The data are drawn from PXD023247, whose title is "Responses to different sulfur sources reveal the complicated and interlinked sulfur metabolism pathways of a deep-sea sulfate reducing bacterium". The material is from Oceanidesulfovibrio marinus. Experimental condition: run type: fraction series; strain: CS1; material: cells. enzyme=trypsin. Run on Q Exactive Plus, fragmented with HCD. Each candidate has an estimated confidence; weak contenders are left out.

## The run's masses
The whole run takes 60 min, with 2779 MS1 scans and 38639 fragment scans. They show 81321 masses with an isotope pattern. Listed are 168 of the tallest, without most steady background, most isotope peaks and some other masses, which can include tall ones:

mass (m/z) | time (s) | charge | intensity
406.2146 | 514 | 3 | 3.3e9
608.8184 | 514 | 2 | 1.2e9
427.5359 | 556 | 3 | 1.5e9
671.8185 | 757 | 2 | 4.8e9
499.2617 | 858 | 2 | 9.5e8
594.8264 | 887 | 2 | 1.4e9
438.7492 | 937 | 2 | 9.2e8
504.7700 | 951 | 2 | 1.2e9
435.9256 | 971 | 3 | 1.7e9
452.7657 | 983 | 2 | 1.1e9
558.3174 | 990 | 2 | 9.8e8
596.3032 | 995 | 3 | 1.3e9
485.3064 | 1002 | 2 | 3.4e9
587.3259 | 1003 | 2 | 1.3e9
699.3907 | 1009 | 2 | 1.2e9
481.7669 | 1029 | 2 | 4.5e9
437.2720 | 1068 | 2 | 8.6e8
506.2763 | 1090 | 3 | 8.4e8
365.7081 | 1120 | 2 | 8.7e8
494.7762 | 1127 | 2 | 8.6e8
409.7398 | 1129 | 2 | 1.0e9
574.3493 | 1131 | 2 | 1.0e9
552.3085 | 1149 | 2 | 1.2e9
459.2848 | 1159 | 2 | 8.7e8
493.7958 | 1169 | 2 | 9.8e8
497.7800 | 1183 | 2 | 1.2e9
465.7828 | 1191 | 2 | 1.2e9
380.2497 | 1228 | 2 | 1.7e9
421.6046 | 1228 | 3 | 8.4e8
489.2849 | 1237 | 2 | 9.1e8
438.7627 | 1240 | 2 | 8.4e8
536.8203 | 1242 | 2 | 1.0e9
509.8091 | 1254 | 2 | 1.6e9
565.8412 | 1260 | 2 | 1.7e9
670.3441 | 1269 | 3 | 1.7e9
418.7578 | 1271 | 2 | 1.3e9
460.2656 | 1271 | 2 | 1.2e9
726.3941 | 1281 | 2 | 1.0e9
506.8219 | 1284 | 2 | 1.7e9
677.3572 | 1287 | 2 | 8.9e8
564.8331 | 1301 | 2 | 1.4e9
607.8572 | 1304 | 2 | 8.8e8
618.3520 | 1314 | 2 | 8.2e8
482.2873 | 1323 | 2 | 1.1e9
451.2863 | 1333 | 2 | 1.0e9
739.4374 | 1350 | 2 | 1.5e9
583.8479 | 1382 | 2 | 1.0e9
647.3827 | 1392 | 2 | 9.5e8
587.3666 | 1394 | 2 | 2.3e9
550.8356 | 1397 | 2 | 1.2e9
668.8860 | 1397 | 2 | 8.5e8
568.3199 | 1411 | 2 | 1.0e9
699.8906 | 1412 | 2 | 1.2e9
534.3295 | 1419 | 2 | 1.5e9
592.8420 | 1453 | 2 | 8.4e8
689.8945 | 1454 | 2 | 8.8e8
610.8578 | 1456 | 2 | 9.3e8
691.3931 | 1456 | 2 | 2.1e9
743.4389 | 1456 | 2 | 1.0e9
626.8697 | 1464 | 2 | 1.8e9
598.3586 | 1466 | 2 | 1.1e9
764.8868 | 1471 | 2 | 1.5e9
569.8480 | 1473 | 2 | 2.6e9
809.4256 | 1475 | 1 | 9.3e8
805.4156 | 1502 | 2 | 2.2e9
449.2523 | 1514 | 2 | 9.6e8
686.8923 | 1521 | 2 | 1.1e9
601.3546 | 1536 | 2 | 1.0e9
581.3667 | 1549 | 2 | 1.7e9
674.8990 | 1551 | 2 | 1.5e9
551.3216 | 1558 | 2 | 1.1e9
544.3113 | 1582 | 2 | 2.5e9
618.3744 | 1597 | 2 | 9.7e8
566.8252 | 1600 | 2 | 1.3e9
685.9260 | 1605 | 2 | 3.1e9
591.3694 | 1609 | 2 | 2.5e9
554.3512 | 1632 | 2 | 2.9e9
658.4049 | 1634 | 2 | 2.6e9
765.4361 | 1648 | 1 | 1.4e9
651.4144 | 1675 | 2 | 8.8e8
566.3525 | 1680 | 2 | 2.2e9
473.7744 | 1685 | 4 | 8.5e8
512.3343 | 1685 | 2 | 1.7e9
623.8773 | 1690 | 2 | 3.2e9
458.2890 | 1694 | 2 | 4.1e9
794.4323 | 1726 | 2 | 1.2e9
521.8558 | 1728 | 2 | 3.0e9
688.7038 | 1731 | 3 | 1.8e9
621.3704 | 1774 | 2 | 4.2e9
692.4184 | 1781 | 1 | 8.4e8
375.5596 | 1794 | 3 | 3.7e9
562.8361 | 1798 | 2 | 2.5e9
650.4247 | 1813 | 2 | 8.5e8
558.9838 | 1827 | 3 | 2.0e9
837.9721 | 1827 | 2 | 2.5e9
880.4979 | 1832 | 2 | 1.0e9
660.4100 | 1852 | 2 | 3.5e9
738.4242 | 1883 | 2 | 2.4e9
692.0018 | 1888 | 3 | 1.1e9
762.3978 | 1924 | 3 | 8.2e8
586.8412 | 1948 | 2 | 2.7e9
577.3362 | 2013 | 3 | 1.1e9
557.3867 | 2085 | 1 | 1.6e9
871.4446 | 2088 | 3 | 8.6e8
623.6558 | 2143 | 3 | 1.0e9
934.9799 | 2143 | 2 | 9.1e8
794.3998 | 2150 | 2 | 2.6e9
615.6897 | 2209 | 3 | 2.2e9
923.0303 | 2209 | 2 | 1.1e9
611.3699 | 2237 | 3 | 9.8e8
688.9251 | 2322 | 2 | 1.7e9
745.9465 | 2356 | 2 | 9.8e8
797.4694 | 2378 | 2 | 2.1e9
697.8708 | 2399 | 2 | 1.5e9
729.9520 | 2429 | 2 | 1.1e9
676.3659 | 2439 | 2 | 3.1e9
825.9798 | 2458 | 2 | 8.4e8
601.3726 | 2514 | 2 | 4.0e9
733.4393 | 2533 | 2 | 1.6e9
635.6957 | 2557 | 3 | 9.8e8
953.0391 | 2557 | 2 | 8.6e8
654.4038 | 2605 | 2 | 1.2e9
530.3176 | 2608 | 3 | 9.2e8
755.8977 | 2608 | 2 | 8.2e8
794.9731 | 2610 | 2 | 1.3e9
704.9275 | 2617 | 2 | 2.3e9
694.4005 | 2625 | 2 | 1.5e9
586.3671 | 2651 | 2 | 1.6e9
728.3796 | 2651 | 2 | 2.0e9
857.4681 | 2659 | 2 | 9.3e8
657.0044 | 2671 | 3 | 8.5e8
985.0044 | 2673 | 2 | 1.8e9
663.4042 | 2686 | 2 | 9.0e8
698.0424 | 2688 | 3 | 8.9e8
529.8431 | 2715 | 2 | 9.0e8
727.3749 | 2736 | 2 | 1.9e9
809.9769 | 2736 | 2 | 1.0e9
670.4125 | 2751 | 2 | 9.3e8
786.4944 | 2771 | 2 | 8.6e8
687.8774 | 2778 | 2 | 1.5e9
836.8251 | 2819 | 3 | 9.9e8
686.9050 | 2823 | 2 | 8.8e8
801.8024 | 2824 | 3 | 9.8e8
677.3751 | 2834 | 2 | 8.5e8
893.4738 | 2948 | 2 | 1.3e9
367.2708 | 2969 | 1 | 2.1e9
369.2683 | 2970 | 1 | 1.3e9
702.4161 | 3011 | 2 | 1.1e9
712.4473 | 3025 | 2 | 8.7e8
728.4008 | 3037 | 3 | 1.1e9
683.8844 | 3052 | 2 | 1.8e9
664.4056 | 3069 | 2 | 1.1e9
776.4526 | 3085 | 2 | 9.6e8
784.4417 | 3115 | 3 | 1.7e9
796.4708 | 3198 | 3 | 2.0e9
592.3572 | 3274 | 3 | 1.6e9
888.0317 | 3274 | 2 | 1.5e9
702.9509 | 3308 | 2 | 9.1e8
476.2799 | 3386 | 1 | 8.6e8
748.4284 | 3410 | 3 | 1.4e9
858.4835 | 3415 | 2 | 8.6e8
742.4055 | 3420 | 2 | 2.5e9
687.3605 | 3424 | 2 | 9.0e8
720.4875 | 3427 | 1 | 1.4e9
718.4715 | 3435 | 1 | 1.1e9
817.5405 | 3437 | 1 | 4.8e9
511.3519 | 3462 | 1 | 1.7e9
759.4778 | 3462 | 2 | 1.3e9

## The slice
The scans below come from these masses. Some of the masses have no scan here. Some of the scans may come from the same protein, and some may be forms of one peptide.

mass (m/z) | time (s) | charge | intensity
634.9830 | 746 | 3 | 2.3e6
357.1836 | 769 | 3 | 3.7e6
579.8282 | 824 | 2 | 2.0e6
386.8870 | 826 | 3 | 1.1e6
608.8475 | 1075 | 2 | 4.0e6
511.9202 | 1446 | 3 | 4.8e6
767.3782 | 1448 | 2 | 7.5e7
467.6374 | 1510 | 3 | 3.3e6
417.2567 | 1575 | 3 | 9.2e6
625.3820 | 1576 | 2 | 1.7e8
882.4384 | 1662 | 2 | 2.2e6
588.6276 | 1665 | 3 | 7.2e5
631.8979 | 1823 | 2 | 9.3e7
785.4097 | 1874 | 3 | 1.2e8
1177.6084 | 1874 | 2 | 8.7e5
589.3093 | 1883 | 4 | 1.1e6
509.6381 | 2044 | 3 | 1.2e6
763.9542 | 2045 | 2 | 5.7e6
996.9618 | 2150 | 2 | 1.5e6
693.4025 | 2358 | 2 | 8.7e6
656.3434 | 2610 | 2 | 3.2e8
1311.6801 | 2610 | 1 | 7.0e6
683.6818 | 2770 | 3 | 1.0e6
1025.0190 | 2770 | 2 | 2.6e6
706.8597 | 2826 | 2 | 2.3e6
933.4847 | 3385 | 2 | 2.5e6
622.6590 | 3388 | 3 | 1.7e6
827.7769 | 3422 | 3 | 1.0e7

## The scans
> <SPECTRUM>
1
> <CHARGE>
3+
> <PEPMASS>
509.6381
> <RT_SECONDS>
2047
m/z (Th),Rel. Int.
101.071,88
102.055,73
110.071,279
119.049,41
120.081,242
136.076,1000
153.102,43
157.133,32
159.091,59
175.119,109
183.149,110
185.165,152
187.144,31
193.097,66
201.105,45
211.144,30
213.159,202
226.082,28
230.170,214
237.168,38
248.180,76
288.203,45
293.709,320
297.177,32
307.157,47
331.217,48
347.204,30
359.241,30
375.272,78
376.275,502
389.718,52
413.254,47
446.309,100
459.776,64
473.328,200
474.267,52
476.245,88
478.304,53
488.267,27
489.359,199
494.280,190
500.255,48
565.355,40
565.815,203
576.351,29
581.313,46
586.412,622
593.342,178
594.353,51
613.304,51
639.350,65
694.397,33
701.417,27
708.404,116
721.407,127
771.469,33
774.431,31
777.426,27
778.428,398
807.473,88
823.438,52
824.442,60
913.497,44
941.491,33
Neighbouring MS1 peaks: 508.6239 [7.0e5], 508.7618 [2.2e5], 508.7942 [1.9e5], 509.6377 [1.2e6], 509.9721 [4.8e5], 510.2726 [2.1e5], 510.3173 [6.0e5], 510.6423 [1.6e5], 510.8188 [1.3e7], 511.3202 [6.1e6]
Top hit: [TMT6plex]-TYVQGYPLK[TMT6plex] (prob. 99%)
Annotation:
* 376.28 = y1
* 489.36 = y2
* 586.41 = y3
* 293.71 = y3++
* 331.22 = b1
* 494.28 = b2
* 721.41 = b4
* 778.43 = b5
* 941.49 = b6
* 565.36 = a3
* 913.50 = a6
* 183.15 = internal PL-CO
* 211.14 = internal PL
* 101.07 = imm Q
* 136.08 = imm Y
* 230.17 = cleaved tag

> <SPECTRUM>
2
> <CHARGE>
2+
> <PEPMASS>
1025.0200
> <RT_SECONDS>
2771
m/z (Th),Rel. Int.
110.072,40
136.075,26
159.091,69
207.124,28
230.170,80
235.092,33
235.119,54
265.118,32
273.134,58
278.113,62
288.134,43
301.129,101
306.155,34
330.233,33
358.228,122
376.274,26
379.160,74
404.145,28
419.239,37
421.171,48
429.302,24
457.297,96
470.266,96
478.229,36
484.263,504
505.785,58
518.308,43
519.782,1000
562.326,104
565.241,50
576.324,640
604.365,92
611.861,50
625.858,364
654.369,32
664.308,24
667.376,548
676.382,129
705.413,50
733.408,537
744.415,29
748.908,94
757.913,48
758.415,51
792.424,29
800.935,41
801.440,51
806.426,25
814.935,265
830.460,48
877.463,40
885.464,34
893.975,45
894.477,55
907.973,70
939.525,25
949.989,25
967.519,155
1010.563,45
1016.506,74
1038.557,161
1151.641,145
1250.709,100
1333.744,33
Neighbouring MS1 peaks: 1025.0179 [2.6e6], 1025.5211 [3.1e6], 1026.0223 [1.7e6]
Top hit: [TMT6plex]-QVFEPHAIVTYNWTD (prob. 99%)
Annotation:
* 235.09 = y2
* 421.17 = y3
* 358.23 = b1
* 457.30 = b2
* 604.37 = b3
* 733.41 = b4
* 830.46 = b5
* 967.52 = b6
* 1038.56 = b7
* 519.78 = b7++
* 1151.64 = b8
* 576.32 = b8++
* 1250.71 = b9
* 625.86 = b9++
* 676.38 = b10++
* 757.91 = b11++
* 814.94 = b12++
* 907.97 = b13++
* 1333.74 = b10-H2O
* 667.38 = b10-H2O++
* 748.91 = b11-H2O++
* 806.43 = b12-NH3++
* 949.99 = b14-NH3++
* 330.23 = a1
* 429.30 = a2
* 705.41 = a4
* 939.53 = a6
* 1010.56 = a7
* 1016.51 = p-NH3++
* 207.12 = internal PH-CO
* 235.12 = internal PH
* 265.12 = internal TY
* 273.13 = internal NW-CO
* 278.11 = internal YN
* 288.13 = internal WT
* 301.13 = internal NW
* 306.16 = internal PHA
* 379.16 = internal TYN
* 419.24 = internal PHAI
* 478.23 = internal VTYN
* 518.31 = internal PHAIV
* 565.24 = internal TYNW
* 110.07 = imm H
* 136.08 = imm Y
* 159.09 = imm W
* 230.17 = cleaved tag
* 758.42 = b11++ isotope

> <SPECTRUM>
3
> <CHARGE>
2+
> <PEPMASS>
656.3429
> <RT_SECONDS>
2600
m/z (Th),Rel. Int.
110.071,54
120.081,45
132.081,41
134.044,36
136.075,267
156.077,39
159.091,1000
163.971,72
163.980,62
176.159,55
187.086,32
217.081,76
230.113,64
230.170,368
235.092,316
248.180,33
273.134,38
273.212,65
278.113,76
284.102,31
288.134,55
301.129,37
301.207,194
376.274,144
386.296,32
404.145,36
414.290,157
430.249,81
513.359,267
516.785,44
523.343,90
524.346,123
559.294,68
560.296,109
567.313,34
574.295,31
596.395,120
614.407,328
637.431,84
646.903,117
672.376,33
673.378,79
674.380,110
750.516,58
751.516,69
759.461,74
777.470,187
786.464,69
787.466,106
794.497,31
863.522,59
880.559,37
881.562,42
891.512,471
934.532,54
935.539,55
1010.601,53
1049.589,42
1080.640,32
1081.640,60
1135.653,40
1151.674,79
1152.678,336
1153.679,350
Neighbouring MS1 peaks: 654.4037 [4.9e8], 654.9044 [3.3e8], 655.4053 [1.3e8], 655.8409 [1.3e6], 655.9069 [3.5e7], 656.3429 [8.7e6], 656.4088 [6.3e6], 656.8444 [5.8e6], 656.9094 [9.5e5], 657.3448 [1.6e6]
Compared with scan 2, the neutral mass is about 737.35 Da lighter. Shared peaks include that scan's y2. Shifted by that mass: that scan's b7 to 301.21 (b1 here), b8 to 414.29 (b2 here), b9 to 513.36 (b3 here).
Top hit: [TMT6plex]-AIVTYNWTD (prob. 99%)
Annotation:
* 134.04 = y1
* 235.09 = y2
* 301.21 = b1
* 414.29 = b2
* 513.36 = b3
* 614.41 = b4
* 777.47 = b5
* 891.51 = b6
* 217.08 = y2-H2O
* 596.40 = b4-H2O
* 759.46 = b5-H2O
* 273.21 = a1
* 386.30 = a2
* 863.52 = a6
* 273.13 = internal NW-CO
* 278.11 = internal YN
* 288.13 = internal WT
* 301.13 = internal NW
* 136.08 = imm Y
* 159.09 = imm W
* 230.17 = cleaved tag

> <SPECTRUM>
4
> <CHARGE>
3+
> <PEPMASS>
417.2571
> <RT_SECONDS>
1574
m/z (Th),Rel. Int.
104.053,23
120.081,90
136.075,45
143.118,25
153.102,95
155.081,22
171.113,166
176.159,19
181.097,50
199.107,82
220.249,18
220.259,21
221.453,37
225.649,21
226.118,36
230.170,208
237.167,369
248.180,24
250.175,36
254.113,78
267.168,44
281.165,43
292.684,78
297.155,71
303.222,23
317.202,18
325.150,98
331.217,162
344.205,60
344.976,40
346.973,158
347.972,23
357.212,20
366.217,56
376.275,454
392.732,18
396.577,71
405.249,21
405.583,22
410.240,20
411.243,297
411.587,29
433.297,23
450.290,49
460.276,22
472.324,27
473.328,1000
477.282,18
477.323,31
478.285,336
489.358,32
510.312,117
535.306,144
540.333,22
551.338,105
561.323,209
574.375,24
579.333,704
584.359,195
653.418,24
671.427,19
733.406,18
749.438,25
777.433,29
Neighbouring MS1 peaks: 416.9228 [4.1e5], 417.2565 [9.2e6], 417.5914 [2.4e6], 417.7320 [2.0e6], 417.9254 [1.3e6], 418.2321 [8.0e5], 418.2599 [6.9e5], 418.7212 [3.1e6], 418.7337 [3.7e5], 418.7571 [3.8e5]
Top hit: [TMT6plex]-TFTPTPK[TMT6plex] (prob. 99%)
Annotation:
* 376.28 = y1
* 473.33 = y2
* 237.17 = y2++
* 574.38 = y3
* 671.43 = y4
* 460.28 = y6++
* 331.22 = b1
* 478.29 = b2
* 579.33 = b3
* 777.43 = b5
* 653.42 = y4-H2O
* 561.32 = b3-H2O
* 303.22 = a1
* 450.29 = a2
* 551.34 = a3
* 749.44 = a5
* 171.11 = internal TP-CO
* 181.10 = internal TP-H2O
* 199.11 = internal TP
* 120.08 = imm F
* 230.17 = cleaved tag

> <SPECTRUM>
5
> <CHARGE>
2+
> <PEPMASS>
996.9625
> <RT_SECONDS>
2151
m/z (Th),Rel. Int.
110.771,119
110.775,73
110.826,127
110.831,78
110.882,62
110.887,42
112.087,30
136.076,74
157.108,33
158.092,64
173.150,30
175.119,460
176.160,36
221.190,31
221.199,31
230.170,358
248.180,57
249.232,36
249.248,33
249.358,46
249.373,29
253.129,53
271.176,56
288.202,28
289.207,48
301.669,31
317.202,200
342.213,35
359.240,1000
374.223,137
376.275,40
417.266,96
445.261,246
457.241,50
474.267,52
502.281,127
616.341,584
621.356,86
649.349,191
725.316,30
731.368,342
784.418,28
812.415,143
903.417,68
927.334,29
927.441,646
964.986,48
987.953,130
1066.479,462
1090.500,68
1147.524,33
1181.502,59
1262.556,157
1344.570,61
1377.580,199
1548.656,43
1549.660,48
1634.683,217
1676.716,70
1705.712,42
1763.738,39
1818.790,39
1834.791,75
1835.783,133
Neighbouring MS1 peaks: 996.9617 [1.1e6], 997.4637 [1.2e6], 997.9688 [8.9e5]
Top hit: [TMT6plex]-SGAGFYDYGDDAADALR (prob. 99%)
Annotation:
* 175.12 = y1
* 288.20 = y2
* 359.24 = y3
* 474.27 = y4
* 616.34 = y6
* 731.37 = y7
* 903.42 = y9
* 1066.48 = y10
* 1181.50 = y11
* 1344.57 = y12
* 1548.66 = y14
* 1676.72 = y16
* 317.20 = b1
* 374.22 = b2
* 445.26 = b3
* 502.28 = b4
* 649.35 = b5
* 812.42 = b6
* 927.44 = b7
* 1090.50 = b8
* 1147.52 = b9
* 1262.56 = b10
* 1377.58 = b11
* 1634.68 = b14
* 1705.71 = b15
* 1818.79 = b16
* 157.11 = y1-H2O
* 158.09 = y1-NH3
* 271.18 = y2-NH3
* 342.21 = y3-NH3
* 457.24 = y4-NH3
* 289.21 = a1
* 417.27 = a3
* 621.36 = a5
* 784.42 = a6
* 987.95 = p-H2O++
* 112.09 = imm R-NH3
* 136.08 = imm Y
* 230.17 = cleaved tag
* 1549.66 = y14 isotope

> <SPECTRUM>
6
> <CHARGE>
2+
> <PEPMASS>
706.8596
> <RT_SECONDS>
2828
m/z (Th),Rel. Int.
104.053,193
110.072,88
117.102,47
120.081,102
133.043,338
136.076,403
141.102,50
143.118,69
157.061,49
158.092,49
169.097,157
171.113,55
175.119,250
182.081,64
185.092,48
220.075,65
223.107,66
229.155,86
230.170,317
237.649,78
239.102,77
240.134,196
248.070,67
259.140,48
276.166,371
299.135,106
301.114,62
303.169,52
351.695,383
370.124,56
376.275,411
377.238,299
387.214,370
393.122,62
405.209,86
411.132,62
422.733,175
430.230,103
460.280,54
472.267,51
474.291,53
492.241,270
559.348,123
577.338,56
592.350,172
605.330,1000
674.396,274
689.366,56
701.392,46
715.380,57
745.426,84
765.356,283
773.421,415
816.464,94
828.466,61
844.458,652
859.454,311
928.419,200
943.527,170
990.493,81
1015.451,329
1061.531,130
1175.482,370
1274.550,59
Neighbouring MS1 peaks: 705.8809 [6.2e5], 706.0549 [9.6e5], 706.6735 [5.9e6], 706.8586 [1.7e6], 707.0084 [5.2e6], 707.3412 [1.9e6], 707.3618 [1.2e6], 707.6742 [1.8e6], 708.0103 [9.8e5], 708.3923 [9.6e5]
Top hit: [TMT6plex]-MVVGQDMAIGY (prob. 85%); alternatively none of these (prob. 15%)
Annotation:
* 182.08 = y1
* 239.10 = y2
* 460.28 = b2
* 559.35 = b3
* 859.45 = b6
* 990.49 = b7
* 1061.53 = b8
* 104.05 = imm M
* 136.08 = imm Y
* 230.17 = cleaved tag

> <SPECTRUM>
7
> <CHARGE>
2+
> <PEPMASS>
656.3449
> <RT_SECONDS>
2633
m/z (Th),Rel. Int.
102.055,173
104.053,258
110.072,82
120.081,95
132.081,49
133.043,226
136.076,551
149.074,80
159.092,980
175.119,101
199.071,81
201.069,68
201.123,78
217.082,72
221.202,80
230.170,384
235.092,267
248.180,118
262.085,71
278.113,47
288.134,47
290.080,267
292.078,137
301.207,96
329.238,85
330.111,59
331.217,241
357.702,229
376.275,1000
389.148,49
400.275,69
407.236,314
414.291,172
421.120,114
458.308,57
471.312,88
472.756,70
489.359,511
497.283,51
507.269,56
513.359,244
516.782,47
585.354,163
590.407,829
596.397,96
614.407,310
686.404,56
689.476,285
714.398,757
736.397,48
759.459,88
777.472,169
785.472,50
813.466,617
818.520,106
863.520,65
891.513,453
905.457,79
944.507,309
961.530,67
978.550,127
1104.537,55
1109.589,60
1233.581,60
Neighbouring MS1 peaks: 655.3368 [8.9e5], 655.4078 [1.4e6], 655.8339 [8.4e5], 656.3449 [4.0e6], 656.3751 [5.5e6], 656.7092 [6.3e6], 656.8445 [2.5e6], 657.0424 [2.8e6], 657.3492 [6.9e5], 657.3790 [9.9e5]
Same precursor as scan 3. The peaks in common include that scan's b1, b2, b3, b4, b5, b6 and y2.
Top hit: [TMT6plex]-AIVTYNWTD (prob. 99%)
Annotation:
* 235.09 = y2
* 301.21 = b1
* 414.29 = b2
* 513.36 = b3
* 614.41 = b4
* 777.47 = b5
* 891.51 = b6
* 217.08 = y2-H2O
* 596.40 = b4-H2O
* 759.46 = b5-H2O
* 863.52 = a6
* 136.08 = imm Y
* 159.09 = imm W
* 230.17 = cleaved tag

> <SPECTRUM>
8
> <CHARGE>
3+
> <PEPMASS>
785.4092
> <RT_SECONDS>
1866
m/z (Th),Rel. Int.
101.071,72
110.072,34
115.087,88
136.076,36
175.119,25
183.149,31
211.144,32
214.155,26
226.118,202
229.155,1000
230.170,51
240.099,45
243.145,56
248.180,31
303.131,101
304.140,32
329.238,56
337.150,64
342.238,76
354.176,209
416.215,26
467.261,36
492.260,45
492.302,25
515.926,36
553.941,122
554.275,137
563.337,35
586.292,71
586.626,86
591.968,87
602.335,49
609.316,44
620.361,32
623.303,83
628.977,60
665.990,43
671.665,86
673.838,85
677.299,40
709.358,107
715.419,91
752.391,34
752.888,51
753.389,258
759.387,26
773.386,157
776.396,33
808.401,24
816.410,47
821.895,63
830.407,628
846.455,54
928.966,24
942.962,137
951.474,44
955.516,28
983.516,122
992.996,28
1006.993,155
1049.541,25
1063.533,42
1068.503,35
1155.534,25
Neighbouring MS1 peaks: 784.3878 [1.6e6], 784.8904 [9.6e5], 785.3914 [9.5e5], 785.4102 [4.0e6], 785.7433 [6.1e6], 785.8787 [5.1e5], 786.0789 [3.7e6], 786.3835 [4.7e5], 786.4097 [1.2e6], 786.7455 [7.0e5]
Top hit: [TMT6plex]-VYAGPEHPHEAQNPQQLPL (prob. 99%)
Annotation:
* 229.16 = y2
* 342.24 = y3
* 329.24 = b1
* 492.30 = b2
* 563.34 = b3
* 620.36 = b4
* 846.46 = b6
* 983.52 = b7
* 492.26 = b7++
* 609.32 = b9++
* 673.84 = b10++
* 709.36 = b11++
* 773.39 = b12++
* 830.41 = b13++
* 942.96 = b15++
* 1006.99 = b16++
* 1063.53 = b17++
* 211.14 = y2-H2O
* 821.90 = b13-NH3++
* 955.52 = a7
* 226.12 = internal PQ
* 354.18 = internal PQQ
* 467.26 = internal PQQL
* 677.30 = internal PHEAQN
* 101.07 = imm Q
* 110.07 = imm H
* 136.08 = imm Y
* 230.17 = cleaved tag

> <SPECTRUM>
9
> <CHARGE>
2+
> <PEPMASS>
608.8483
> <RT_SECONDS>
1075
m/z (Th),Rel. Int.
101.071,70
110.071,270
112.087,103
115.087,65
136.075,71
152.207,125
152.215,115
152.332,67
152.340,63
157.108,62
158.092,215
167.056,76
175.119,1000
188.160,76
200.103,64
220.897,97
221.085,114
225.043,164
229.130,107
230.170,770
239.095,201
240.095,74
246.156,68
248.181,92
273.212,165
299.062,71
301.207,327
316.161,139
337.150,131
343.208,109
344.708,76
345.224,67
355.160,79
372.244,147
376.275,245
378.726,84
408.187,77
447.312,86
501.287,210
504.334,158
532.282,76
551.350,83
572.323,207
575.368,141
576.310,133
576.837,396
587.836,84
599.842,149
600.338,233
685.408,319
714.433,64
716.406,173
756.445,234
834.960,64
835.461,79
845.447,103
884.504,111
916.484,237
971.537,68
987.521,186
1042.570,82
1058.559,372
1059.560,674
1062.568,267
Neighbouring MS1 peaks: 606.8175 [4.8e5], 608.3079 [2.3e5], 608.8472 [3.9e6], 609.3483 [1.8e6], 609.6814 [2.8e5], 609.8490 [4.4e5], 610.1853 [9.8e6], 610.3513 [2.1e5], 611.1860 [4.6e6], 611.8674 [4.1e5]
Top hit: [TMT6plex]-AAEALAQSAR (prob. 99%)
Annotation:
* 175.12 = y1
* 246.16 = y2
* 532.28 = y5
* 716.41 = y7
* 845.45 = y8
* 916.48 = y9
* 301.21 = b1
* 372.24 = b2
* 501.29 = b3
* 572.32 = b4
* 685.41 = b5
* 756.45 = b6
* 884.50 = b7
* 971.54 = b8
* 1042.57 = b9
* 157.11 = y1-H2O
* 158.09 = y1-NH3
* 229.13 = y2-NH3
* 316.16 = y3-NH3
* 273.21 = a1
* 599.84 = p-H2O++
* 600.34 = p-NH3++
* 200.10 = internal AQ
* 101.07 = imm Q
* 112.09 = imm R-NH3
* 230.17 = cleaved tag

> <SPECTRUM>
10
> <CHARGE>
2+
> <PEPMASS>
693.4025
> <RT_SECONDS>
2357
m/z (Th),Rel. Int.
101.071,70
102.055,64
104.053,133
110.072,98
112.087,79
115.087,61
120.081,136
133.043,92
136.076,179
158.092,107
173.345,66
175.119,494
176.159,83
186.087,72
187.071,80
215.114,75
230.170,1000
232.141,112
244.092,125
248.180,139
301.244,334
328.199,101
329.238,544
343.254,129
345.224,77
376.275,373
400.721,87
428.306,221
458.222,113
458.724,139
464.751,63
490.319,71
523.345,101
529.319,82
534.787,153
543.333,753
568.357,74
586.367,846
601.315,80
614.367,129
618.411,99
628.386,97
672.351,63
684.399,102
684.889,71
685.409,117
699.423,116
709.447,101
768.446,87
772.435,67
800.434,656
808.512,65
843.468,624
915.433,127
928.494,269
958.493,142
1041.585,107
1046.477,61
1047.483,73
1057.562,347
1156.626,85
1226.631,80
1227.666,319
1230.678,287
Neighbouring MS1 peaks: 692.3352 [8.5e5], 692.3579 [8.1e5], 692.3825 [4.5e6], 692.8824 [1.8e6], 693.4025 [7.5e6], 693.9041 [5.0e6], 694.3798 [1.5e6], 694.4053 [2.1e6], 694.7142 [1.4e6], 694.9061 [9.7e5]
Top hit: [TMT6plex]-VVDAADQILGR (prob. 99%)
Annotation:
* 175.12 = y1
* 232.14 = y2
* 345.22 = y3
* 586.37 = y5
* 772.44 = y7
* 843.47 = y8
* 958.49 = y9
* 1057.56 = y10
* 329.24 = b1
* 428.31 = b2
* 543.33 = b3
* 614.37 = b4
* 685.41 = b5
* 800.43 = b6
* 928.49 = b7
* 1041.59 = b8
* 158.09 = y1-NH3
* 215.11 = y2-NH3
* 328.20 = y3-NH3
* 301.24 = a1
* 684.40 = p-H2O++
* 684.89 = p-NH3++
* 187.07 = internal DA
* 244.09 = internal DQ
* 101.07 = imm Q
* 112.09 = imm R-NH3
* 230.17 = cleaved tag

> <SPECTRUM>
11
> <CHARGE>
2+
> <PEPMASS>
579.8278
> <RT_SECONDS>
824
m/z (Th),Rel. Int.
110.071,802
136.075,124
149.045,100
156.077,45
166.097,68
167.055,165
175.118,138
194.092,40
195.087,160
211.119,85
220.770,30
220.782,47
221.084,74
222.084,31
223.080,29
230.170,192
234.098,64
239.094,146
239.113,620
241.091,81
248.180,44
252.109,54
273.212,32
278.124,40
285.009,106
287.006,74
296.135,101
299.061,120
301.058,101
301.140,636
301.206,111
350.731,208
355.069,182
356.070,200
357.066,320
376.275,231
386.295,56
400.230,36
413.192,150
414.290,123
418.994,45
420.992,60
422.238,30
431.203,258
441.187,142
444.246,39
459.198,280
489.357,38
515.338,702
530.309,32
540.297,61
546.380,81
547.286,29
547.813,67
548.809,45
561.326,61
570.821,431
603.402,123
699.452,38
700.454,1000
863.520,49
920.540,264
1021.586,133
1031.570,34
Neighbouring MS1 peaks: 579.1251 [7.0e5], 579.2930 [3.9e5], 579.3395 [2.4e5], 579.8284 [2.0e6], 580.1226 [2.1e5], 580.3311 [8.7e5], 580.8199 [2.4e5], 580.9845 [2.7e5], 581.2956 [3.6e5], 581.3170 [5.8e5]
Top hit: HTGYPGGIK[TMT6plex] (prob. 99%)
Annotation:
* 376.28 = y1
* 489.36 = y2
* 546.38 = y3
* 603.40 = y4
* 700.45 = y5
* 350.73 = y5++
* 863.52 = y6
* 920.54 = y7
* 1021.59 = y8
* 239.11 = b2
* 296.14 = b3
* 459.20 = b4
* 278.12 = b3-H2O
* 441.19 = b4-H2O
* 211.12 = a2
* 431.20 = a4
* 570.82 = p-H2O++
* 110.07 = imm H
* 136.08 = imm Y
* 230.17 = cleaved tag

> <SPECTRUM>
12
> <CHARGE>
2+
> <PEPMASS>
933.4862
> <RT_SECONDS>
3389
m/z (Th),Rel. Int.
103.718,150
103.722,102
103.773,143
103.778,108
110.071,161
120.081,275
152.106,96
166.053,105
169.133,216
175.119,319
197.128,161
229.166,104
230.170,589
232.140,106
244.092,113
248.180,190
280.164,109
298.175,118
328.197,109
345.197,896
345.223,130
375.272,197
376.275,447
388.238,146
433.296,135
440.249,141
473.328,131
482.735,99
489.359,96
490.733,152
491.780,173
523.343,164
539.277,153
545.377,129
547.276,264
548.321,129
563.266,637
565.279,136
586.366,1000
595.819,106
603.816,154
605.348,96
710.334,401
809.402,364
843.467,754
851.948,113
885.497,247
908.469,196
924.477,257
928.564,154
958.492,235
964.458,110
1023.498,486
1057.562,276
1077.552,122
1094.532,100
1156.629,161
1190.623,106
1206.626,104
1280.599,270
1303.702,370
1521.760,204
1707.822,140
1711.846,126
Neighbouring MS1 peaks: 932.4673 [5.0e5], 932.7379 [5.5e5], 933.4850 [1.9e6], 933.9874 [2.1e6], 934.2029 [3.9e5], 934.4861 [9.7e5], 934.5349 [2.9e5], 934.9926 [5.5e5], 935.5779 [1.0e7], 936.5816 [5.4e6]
Relative to scan 10, the neutral mass is about 480.17 Da heavier. The peaks in common include that scan's y1, y2, y3, y5, y8, y9 and y10. Shifted by that mass: that scan's b1 to 809.40 (b4 here), b2 to 908.47 (b5 here), b3 to 1023.50 (b6 here), b4 to 1094.53 (b7 here), b6 to 1280.60 (b9 here).
Top hit: [TMT6plex]-DW[Dioxidation]FVVDAADQILGR (prob. 90%)
Annotation:
* 175.12 = y1
* 232.14 = y2
* 345.22 = y3
* 586.37 = y5
* 843.47 = y8
* 958.49 = y9
* 1057.56 = y10
* 1156.63 = y11
* 1303.70 = y12
* 345.20 = b1
* 563.27 = b2
* 710.33 = b3
* 809.40 = b4
* 908.47 = b5
* 1023.50 = b6
* 1094.53 = b7
* 1280.60 = b9
* 328.20 = y3-NH3
* 924.48 = p-H2O++
* 244.09 = internal DQ
* 120.08 = imm F
* 230.17 = cleaved tag

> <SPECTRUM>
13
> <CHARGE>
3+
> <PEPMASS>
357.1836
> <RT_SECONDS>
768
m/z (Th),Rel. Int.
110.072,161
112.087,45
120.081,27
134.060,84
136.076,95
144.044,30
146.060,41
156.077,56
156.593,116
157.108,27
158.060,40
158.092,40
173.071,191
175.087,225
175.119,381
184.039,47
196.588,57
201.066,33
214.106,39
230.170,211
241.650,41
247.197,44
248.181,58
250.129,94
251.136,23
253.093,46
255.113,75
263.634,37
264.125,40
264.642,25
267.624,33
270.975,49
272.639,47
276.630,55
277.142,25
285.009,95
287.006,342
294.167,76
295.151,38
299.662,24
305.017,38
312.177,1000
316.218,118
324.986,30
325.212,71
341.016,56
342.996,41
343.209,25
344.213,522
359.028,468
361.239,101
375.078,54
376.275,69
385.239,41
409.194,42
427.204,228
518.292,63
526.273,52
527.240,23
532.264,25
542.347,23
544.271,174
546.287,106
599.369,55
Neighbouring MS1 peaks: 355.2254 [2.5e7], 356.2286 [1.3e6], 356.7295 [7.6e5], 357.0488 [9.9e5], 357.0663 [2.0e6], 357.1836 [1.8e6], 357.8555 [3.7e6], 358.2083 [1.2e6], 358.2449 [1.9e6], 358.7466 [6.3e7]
Top hit: none found

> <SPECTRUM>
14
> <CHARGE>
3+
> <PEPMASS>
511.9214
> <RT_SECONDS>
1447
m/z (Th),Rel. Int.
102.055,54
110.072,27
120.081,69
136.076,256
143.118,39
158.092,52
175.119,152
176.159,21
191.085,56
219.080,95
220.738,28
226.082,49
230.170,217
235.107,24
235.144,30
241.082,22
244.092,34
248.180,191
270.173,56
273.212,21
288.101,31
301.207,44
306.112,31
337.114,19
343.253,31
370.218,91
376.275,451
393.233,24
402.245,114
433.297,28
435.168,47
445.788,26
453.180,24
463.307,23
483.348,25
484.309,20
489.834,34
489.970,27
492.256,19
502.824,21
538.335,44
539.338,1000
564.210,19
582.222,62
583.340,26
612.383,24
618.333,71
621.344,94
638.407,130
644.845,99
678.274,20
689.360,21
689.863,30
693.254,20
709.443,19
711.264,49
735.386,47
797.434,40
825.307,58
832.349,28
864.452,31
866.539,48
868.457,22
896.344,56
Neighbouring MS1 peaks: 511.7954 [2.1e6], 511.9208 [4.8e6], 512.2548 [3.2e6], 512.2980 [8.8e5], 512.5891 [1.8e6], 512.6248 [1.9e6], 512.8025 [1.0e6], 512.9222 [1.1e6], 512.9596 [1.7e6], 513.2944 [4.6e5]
Top hit: M[Oxidation]ASFEENAVYK[TMT6plex] (prob. 99%)
Annotation:
* 376.28 = y1
* 539.34 = y2
* 270.17 = y2++
* 638.41 = y3
* 709.44 = y4
* 219.08 = b2
* 306.11 = b3
* 453.18 = b4
* 582.22 = b5
* 711.26 = b6
* 825.31 = b7
* 896.34 = b8
* 288.10 = b3-H2O
* 435.17 = b4-H2O
* 564.21 = b5-H2O
* 693.25 = b6-H2O
* 832.35 = b8-CH4SO
* 191.09 = a2
* 226.08 = internal EN-H2O
* 235.11 = internal SF
* 244.09 = internal EN
* 102.06 = imm E
* 120.08 = imm F
* 136.08 = imm Y
* 230.17 = cleaved tag

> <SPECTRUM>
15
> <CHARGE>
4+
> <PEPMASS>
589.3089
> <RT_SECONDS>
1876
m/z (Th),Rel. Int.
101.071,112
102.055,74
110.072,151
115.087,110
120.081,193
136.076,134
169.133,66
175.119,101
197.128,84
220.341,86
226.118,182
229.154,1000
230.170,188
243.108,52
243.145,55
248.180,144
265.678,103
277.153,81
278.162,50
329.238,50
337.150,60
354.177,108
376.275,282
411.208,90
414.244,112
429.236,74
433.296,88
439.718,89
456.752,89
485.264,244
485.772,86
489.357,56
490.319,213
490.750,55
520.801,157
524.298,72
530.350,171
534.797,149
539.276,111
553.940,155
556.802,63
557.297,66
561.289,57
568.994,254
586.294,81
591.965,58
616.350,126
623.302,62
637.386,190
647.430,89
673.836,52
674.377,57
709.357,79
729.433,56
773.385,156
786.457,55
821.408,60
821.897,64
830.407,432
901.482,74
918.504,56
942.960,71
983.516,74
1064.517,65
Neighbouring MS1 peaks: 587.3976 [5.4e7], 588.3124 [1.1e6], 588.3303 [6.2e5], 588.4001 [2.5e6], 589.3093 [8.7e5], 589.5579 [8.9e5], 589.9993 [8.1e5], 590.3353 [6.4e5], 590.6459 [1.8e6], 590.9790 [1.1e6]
Same neutral mass as scan 8, at another charge and at about the same time. Shared peaks include that scan's b1, b7, b10++, b11++, b12++, b13++, b15++ and y2.
Top hit: [TMT6plex]-VYAGPEHPHEAQNPQQLPL (prob. 99%)
Annotation:
* 229.15 = y2
* 329.24 = b1
* 983.52 = b7
* 673.84 = b10++
* 709.36 = b11++
* 773.39 = b12++
* 830.41 = b13++
* 553.94 = b13+++
* 586.29 = b14+++
* 942.96 = b15++
* 821.41 = b13-H2O++
* 821.90 = b13-NH3++
* 226.12 = internal AGP
* 354.18 = internal PQQ
* 101.07 = imm Q
* 102.06 = imm E
* 110.07 = imm H
* 136.08 = imm Y
* 230.17 = cleaved tag

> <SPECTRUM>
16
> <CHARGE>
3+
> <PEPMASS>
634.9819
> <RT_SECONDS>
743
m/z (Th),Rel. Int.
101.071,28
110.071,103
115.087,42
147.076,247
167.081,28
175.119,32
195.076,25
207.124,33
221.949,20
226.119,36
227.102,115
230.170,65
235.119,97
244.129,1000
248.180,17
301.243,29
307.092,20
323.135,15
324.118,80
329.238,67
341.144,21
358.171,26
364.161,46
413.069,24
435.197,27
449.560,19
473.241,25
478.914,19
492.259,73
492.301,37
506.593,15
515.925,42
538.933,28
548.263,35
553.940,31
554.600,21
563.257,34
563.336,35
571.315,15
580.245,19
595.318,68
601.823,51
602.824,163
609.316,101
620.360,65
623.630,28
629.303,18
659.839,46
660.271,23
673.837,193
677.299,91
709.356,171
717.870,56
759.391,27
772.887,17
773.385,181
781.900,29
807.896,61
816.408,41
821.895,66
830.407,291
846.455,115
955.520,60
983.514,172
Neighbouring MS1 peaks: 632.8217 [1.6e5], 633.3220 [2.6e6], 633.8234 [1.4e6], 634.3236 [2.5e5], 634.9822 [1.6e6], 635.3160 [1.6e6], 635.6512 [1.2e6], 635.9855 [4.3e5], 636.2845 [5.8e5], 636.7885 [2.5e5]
Against scan 8, this peptide measures about 451.28 Da lighter. Recurring here: scan 8's b6, b7, b7++, b9++, b10++, b11++, b12++ and b13++.
Top hit: [TMT6plex]-VYAGPEHPHEAQNPQ (prob. 99%)
Annotation:
* 147.08 = y1
* 244.13 = y2
* 358.17 = y3
* 329.24 = b1
* 492.30 = b2
* 563.34 = b3
* 620.36 = b4
* 846.46 = b6
* 983.51 = b7
* 492.26 = b7++
* 609.32 = b9++
* 673.84 = b10++
* 709.36 = b11++
* 773.39 = b12++
* 830.41 = b13++
* 226.12 = y2-H2O
* 227.10 = y2-NH3
* 341.14 = y3-NH3
* 821.90 = b13-NH3++
* 301.24 = a1
* 955.52 = a7
* 629.30 = p-NH3+++
* 207.12 = internal HP-CO
* 235.12 = internal HP
* 364.16 = internal PEH
* 435.20 = internal PHEA
* 563.26 = internal PHEAQ
* 677.30 = internal PHEAQN
* 101.07 = imm Q
* 110.07 = imm H
* 230.17 = cleaved tag

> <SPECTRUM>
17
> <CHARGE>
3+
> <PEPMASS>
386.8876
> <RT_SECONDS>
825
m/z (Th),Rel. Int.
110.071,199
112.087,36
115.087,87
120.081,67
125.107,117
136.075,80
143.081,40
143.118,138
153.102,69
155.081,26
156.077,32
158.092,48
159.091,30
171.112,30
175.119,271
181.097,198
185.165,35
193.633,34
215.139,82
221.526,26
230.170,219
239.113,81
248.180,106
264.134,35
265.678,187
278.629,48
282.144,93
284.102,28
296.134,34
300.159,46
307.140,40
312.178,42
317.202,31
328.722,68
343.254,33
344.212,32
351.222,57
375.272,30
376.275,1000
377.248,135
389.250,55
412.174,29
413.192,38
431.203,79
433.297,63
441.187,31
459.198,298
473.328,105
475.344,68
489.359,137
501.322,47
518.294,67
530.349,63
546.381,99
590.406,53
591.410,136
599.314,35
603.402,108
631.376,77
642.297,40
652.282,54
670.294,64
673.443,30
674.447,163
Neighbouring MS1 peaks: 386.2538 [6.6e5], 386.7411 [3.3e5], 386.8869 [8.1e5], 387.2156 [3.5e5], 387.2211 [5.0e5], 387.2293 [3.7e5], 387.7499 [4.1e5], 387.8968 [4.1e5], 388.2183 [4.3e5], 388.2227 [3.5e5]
The same neutral mass as scan 11, at another charge and at about the same time. The peaks in common include scan 11's b2, b3, b4, y1, y2, y3 and y4.
Top hit: HTGYPGGIK[TMT6plex] (prob. 99%)
Annotation:
* 376.28 = y1
* 489.36 = y2
* 546.38 = y3
* 603.40 = y4
* 239.11 = b2
* 296.13 = b3
* 459.20 = b4
* 278.63 = b5++
* 307.14 = b6++
* 670.29 = b7
* 441.19 = b4-H2O
* 652.28 = b7-H2O
* 431.20 = a4
* 642.30 = a7
* 110.07 = imm H
* 136.08 = imm Y
* 230.17 = cleaved tag

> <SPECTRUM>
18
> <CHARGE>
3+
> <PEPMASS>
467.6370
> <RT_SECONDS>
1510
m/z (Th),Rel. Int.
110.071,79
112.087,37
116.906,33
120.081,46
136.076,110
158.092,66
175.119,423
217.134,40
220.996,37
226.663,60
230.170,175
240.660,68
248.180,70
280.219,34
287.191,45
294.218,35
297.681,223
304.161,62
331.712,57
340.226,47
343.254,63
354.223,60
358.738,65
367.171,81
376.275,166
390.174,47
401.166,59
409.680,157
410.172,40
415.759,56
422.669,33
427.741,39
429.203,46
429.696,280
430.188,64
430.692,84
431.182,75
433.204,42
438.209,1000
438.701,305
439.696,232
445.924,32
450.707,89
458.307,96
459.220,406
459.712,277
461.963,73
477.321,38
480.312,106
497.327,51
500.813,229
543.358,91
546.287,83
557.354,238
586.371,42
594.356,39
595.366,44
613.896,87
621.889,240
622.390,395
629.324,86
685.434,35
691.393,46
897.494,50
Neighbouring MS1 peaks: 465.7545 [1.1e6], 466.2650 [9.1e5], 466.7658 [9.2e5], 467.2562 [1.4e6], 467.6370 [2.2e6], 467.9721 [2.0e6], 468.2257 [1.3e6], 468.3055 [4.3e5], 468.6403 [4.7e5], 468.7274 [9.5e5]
Top hit: [TMT6plex]-K[TMT6plex]ENIGIIR (prob. 99%)
Annotation:
* 175.12 = y1
* 458.31 = y4
* 685.43 = y6
* 294.22 = b1++
* 358.74 = b2++
* 415.76 = b3++
* 500.81 = b5++
* 557.35 = b6++
* 613.90 = b7++
* 158.09 = y1-NH3
* 461.96 = p-NH3+++
* 112.09 = imm R-NH3
* 230.17 = cleaved tag

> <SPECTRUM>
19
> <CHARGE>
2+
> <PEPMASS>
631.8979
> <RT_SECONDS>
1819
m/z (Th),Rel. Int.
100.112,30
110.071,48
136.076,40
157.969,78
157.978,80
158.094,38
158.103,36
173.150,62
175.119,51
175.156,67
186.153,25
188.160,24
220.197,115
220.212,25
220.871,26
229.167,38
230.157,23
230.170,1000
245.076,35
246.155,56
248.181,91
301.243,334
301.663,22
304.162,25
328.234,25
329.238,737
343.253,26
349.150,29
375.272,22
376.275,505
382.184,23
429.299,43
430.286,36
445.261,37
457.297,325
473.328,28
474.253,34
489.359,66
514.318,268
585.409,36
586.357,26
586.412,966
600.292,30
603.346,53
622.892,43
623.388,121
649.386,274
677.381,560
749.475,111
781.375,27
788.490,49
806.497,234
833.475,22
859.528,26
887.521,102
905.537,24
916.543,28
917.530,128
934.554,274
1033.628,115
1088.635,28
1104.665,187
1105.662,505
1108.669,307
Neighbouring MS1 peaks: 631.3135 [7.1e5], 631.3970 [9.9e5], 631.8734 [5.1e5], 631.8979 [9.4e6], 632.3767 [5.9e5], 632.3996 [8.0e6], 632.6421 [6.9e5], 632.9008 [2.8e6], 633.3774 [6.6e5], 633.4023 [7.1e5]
Relative to scan 1, the neutral mass is about 264.11 Da lighter. Shared peaks include that scan's y1, y2 and y3. Shifted by that mass: that scan's b4 to 457.30 (b2 here), b5 to 514.32 (b3 here), b6 to 677.38 (b4 here).
Top hit: [TMT6plex]-VQGYPLK[TMT6plex] (prob. 99%)
Annotation:
* 376.28 = y1
* 489.36 = y2
* 586.41 = y3
* 749.48 = y4
* 806.50 = y5
* 934.55 = y6
* 329.24 = b1
* 457.30 = b2
* 514.32 = b3
* 677.38 = b4
* 887.52 = b6
* 917.53 = y6-NH3
* 301.24 = a1
* 429.30 = a2
* 649.39 = a4
* 859.53 = a6
* 622.89 = p-H2O++
* 623.39 = p-NH3++
* 349.15 = internal QGY
* 136.08 = imm Y
* 230.17 = cleaved tag

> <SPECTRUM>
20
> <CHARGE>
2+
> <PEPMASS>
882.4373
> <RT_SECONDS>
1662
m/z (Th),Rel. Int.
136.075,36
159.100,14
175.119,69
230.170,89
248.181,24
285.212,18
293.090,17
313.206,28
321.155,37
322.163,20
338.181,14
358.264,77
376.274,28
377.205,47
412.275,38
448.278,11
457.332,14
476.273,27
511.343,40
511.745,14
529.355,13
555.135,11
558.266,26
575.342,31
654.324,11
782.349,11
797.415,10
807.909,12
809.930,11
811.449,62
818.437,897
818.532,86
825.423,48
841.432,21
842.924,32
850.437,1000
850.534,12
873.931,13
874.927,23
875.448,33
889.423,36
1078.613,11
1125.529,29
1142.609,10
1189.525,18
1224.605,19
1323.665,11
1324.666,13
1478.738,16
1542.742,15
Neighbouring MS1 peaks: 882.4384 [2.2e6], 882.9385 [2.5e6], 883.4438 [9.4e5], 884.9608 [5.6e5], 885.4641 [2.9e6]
Top hit: [TMT6plex]-M[Oxidation]VVGQDM[Oxidation]AIGYYR (prob. 90%)
Annotation:
* 175.12 = y1
* 338.18 = y2
* 558.27 = y4
* 889.42 = y7
* 1189.53 = y10
* 377.21 = b1
* 476.27 = b2
* 575.34 = b3
* 875.45 = b6
* 321.16 = y2-NH3
* 654.32 = y5-NH3
* 825.42 = y7-CH4SO
* 1125.53 = y10-CH4SO
* 1224.61 = y11-CH4SO
* 1323.67 = y12-CH4SO
* 412.28 = b2-CH4SO
* 511.34 = b3-CH4SO
* 811.45 = b6-CH4SO
* 1142.61 = b9-CH4SO
* 448.28 = a2
* 850.44 = p-CH4SO++
* 136.08 = imm Y
* 230.17 = cleaved tag
* 1324.67 = y12-CH4SO isotope

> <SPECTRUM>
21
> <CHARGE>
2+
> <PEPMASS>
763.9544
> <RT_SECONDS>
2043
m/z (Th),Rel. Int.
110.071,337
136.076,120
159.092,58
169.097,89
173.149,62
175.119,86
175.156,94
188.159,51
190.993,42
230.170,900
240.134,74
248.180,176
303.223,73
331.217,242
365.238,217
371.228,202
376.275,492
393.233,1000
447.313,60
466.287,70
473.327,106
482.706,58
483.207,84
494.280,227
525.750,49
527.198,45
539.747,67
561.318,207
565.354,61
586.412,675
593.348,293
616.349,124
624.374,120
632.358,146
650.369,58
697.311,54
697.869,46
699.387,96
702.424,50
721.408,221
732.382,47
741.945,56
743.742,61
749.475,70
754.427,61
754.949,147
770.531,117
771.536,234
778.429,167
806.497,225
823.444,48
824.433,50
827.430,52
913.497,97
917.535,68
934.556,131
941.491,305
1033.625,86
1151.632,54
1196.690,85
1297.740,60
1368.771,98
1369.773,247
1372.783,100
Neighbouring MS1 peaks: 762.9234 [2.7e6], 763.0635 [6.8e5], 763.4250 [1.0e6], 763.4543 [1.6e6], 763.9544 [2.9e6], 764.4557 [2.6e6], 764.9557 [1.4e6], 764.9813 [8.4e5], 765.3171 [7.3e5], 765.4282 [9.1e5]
Same neutral mass as scan 1, in a different charge state and at about the same time. Recurring here: scan 1's b1, b2, b4, b5, b6, y1 and y3.
Top hit: [TMT6plex]-TYVQGYPLK[TMT6plex] (prob. 99%)
Annotation:
* 376.28 = y1
* 586.41 = y3
* 749.48 = y4
* 806.50 = y5
* 934.56 = y6
* 1033.63 = y7
* 1196.69 = y8
* 331.22 = b1
* 494.28 = b2
* 593.35 = b3
* 721.41 = b4
* 778.43 = b5
* 941.49 = b6
* 1151.63 = b8
* 917.54 = y6-NH3
* 303.22 = a1
* 466.29 = a2
* 565.35 = a3
* 913.50 = a6
* 754.95 = p-H2O++
* 136.08 = imm Y
* 230.17 = cleaved tag

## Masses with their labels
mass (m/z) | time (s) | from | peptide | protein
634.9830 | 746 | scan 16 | [TMT6plex]-VYAGPEHPHEAQNPQ | rplM
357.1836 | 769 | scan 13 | unknown | -
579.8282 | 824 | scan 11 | HTGYPGGIK[TMT6plex] | rplM
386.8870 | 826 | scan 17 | HTGYPGGIK[TMT6plex] | rplM
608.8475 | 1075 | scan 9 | [TMT6plex]-AAEALAQSAR | histidine kinase (A0ABX6NEC5)
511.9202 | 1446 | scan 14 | M[Oxidation]ASFEENAVYK[TMT6plex] | Bacteriocin (A0A6P1ZMJ8)
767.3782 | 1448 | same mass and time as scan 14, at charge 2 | M[Oxidation]ASFEENAVYK[TMT6plex] | Bacteriocin (A0A6P1ZMJ8)
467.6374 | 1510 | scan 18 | [TMT6plex]-K[TMT6plex]ENIGIIR | histidine kinase (A0ABX6NEC5)
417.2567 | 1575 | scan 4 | [TMT6plex]-TFTPTPK[TMT6plex] | rplM
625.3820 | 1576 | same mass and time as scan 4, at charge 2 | [TMT6plex]-TFTPTPK[TMT6plex] | rplM
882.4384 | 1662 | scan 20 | [TMT6plex]-M[Oxidation]VVGQDM[Oxidation]AIGYYR | Bacteriocin (A0A6P1ZMJ8)
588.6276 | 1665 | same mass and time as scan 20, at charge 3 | [TMT6plex]-M[Oxidation]VVGQDM[Oxidation]AIGYYR | Bacteriocin (A0A6P1ZMJ8)
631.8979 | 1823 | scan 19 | [TMT6plex]-VQGYPLK[TMT6plex] | Bacteriocin (A0A6P1ZMJ8)
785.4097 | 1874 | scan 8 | [TMT6plex]-VYAGPEHPHEAQNPQQLPL | rplM
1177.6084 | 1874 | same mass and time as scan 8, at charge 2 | [TMT6plex]-VYAGPEHPHEAQNPQQLPL | rplM
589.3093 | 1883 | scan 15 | [TMT6plex]-VYAGPEHPHEAQNPQQLPL | rplM
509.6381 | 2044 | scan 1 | [TMT6plex]-TYVQGYPLK[TMT6plex] | Bacteriocin (A0A6P1ZMJ8)
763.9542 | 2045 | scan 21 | [TMT6plex]-TYVQGYPLK[TMT6plex] | Bacteriocin (A0A6P1ZMJ8)
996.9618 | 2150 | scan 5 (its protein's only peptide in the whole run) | [TMT6plex]-SGAGFYDYGDDAADALR | 3-hydroxyacyl-CoA dehydrogenase family protein (A0ABX6NGQ7) (rests on one peptide)
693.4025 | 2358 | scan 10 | [TMT6plex]-VVDAADQILGR | rplM
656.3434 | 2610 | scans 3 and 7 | [TMT6plex]-AIVTYNWTD | Bacteriocin (A0A6P1ZMJ8)
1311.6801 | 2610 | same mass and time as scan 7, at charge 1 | [TMT6plex]-AIVTYNWTD | Bacteriocin (A0A6P1ZMJ8)
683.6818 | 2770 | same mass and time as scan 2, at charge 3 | [TMT6plex]-QVFEPHAIVTYNWTD | Bacteriocin (A0A6P1ZMJ8)
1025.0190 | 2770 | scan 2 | [TMT6plex]-QVFEPHAIVTYNWTD | Bacteriocin (A0A6P1ZMJ8)
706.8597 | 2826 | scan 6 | [TMT6plex]-MVVGQDMAIGY | Bacteriocin (A0A6P1ZMJ8)
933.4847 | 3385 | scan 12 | [TMT6plex]-DW[Dioxidation]FVVDAADQILGR | rplM
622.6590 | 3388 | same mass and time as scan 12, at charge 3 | [TMT6plex]-DW[Dioxidation]FVVDAADQILGR | rplM
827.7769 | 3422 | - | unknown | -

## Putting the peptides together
- Scans 1, 2, 3, 6, 7, 14, 19, 20 and 21: 7 peptides of Bacteriocin (DQK91_03030, A0A6P1ZMJ8). These scans cover residues 112-122, 184-192, 224-236 and 253-267 of its 267 residues.
- Scans 4, 8, 10, 11, 12, 15, 16 and 17: 6 peptides of Large ribosomal subunit protein uL13 (rplM, A0A6P1ZMX9). These scans cover residues 3-9, 14-27, 77-85 and 124-142 of its 142 residues.
- Scans 9 and 18: 2 peptides of histidine kinase (E8L03_08455, A0ABX6NEC5). These scans cover residues 16-25 and 527-534 of its 997 residues.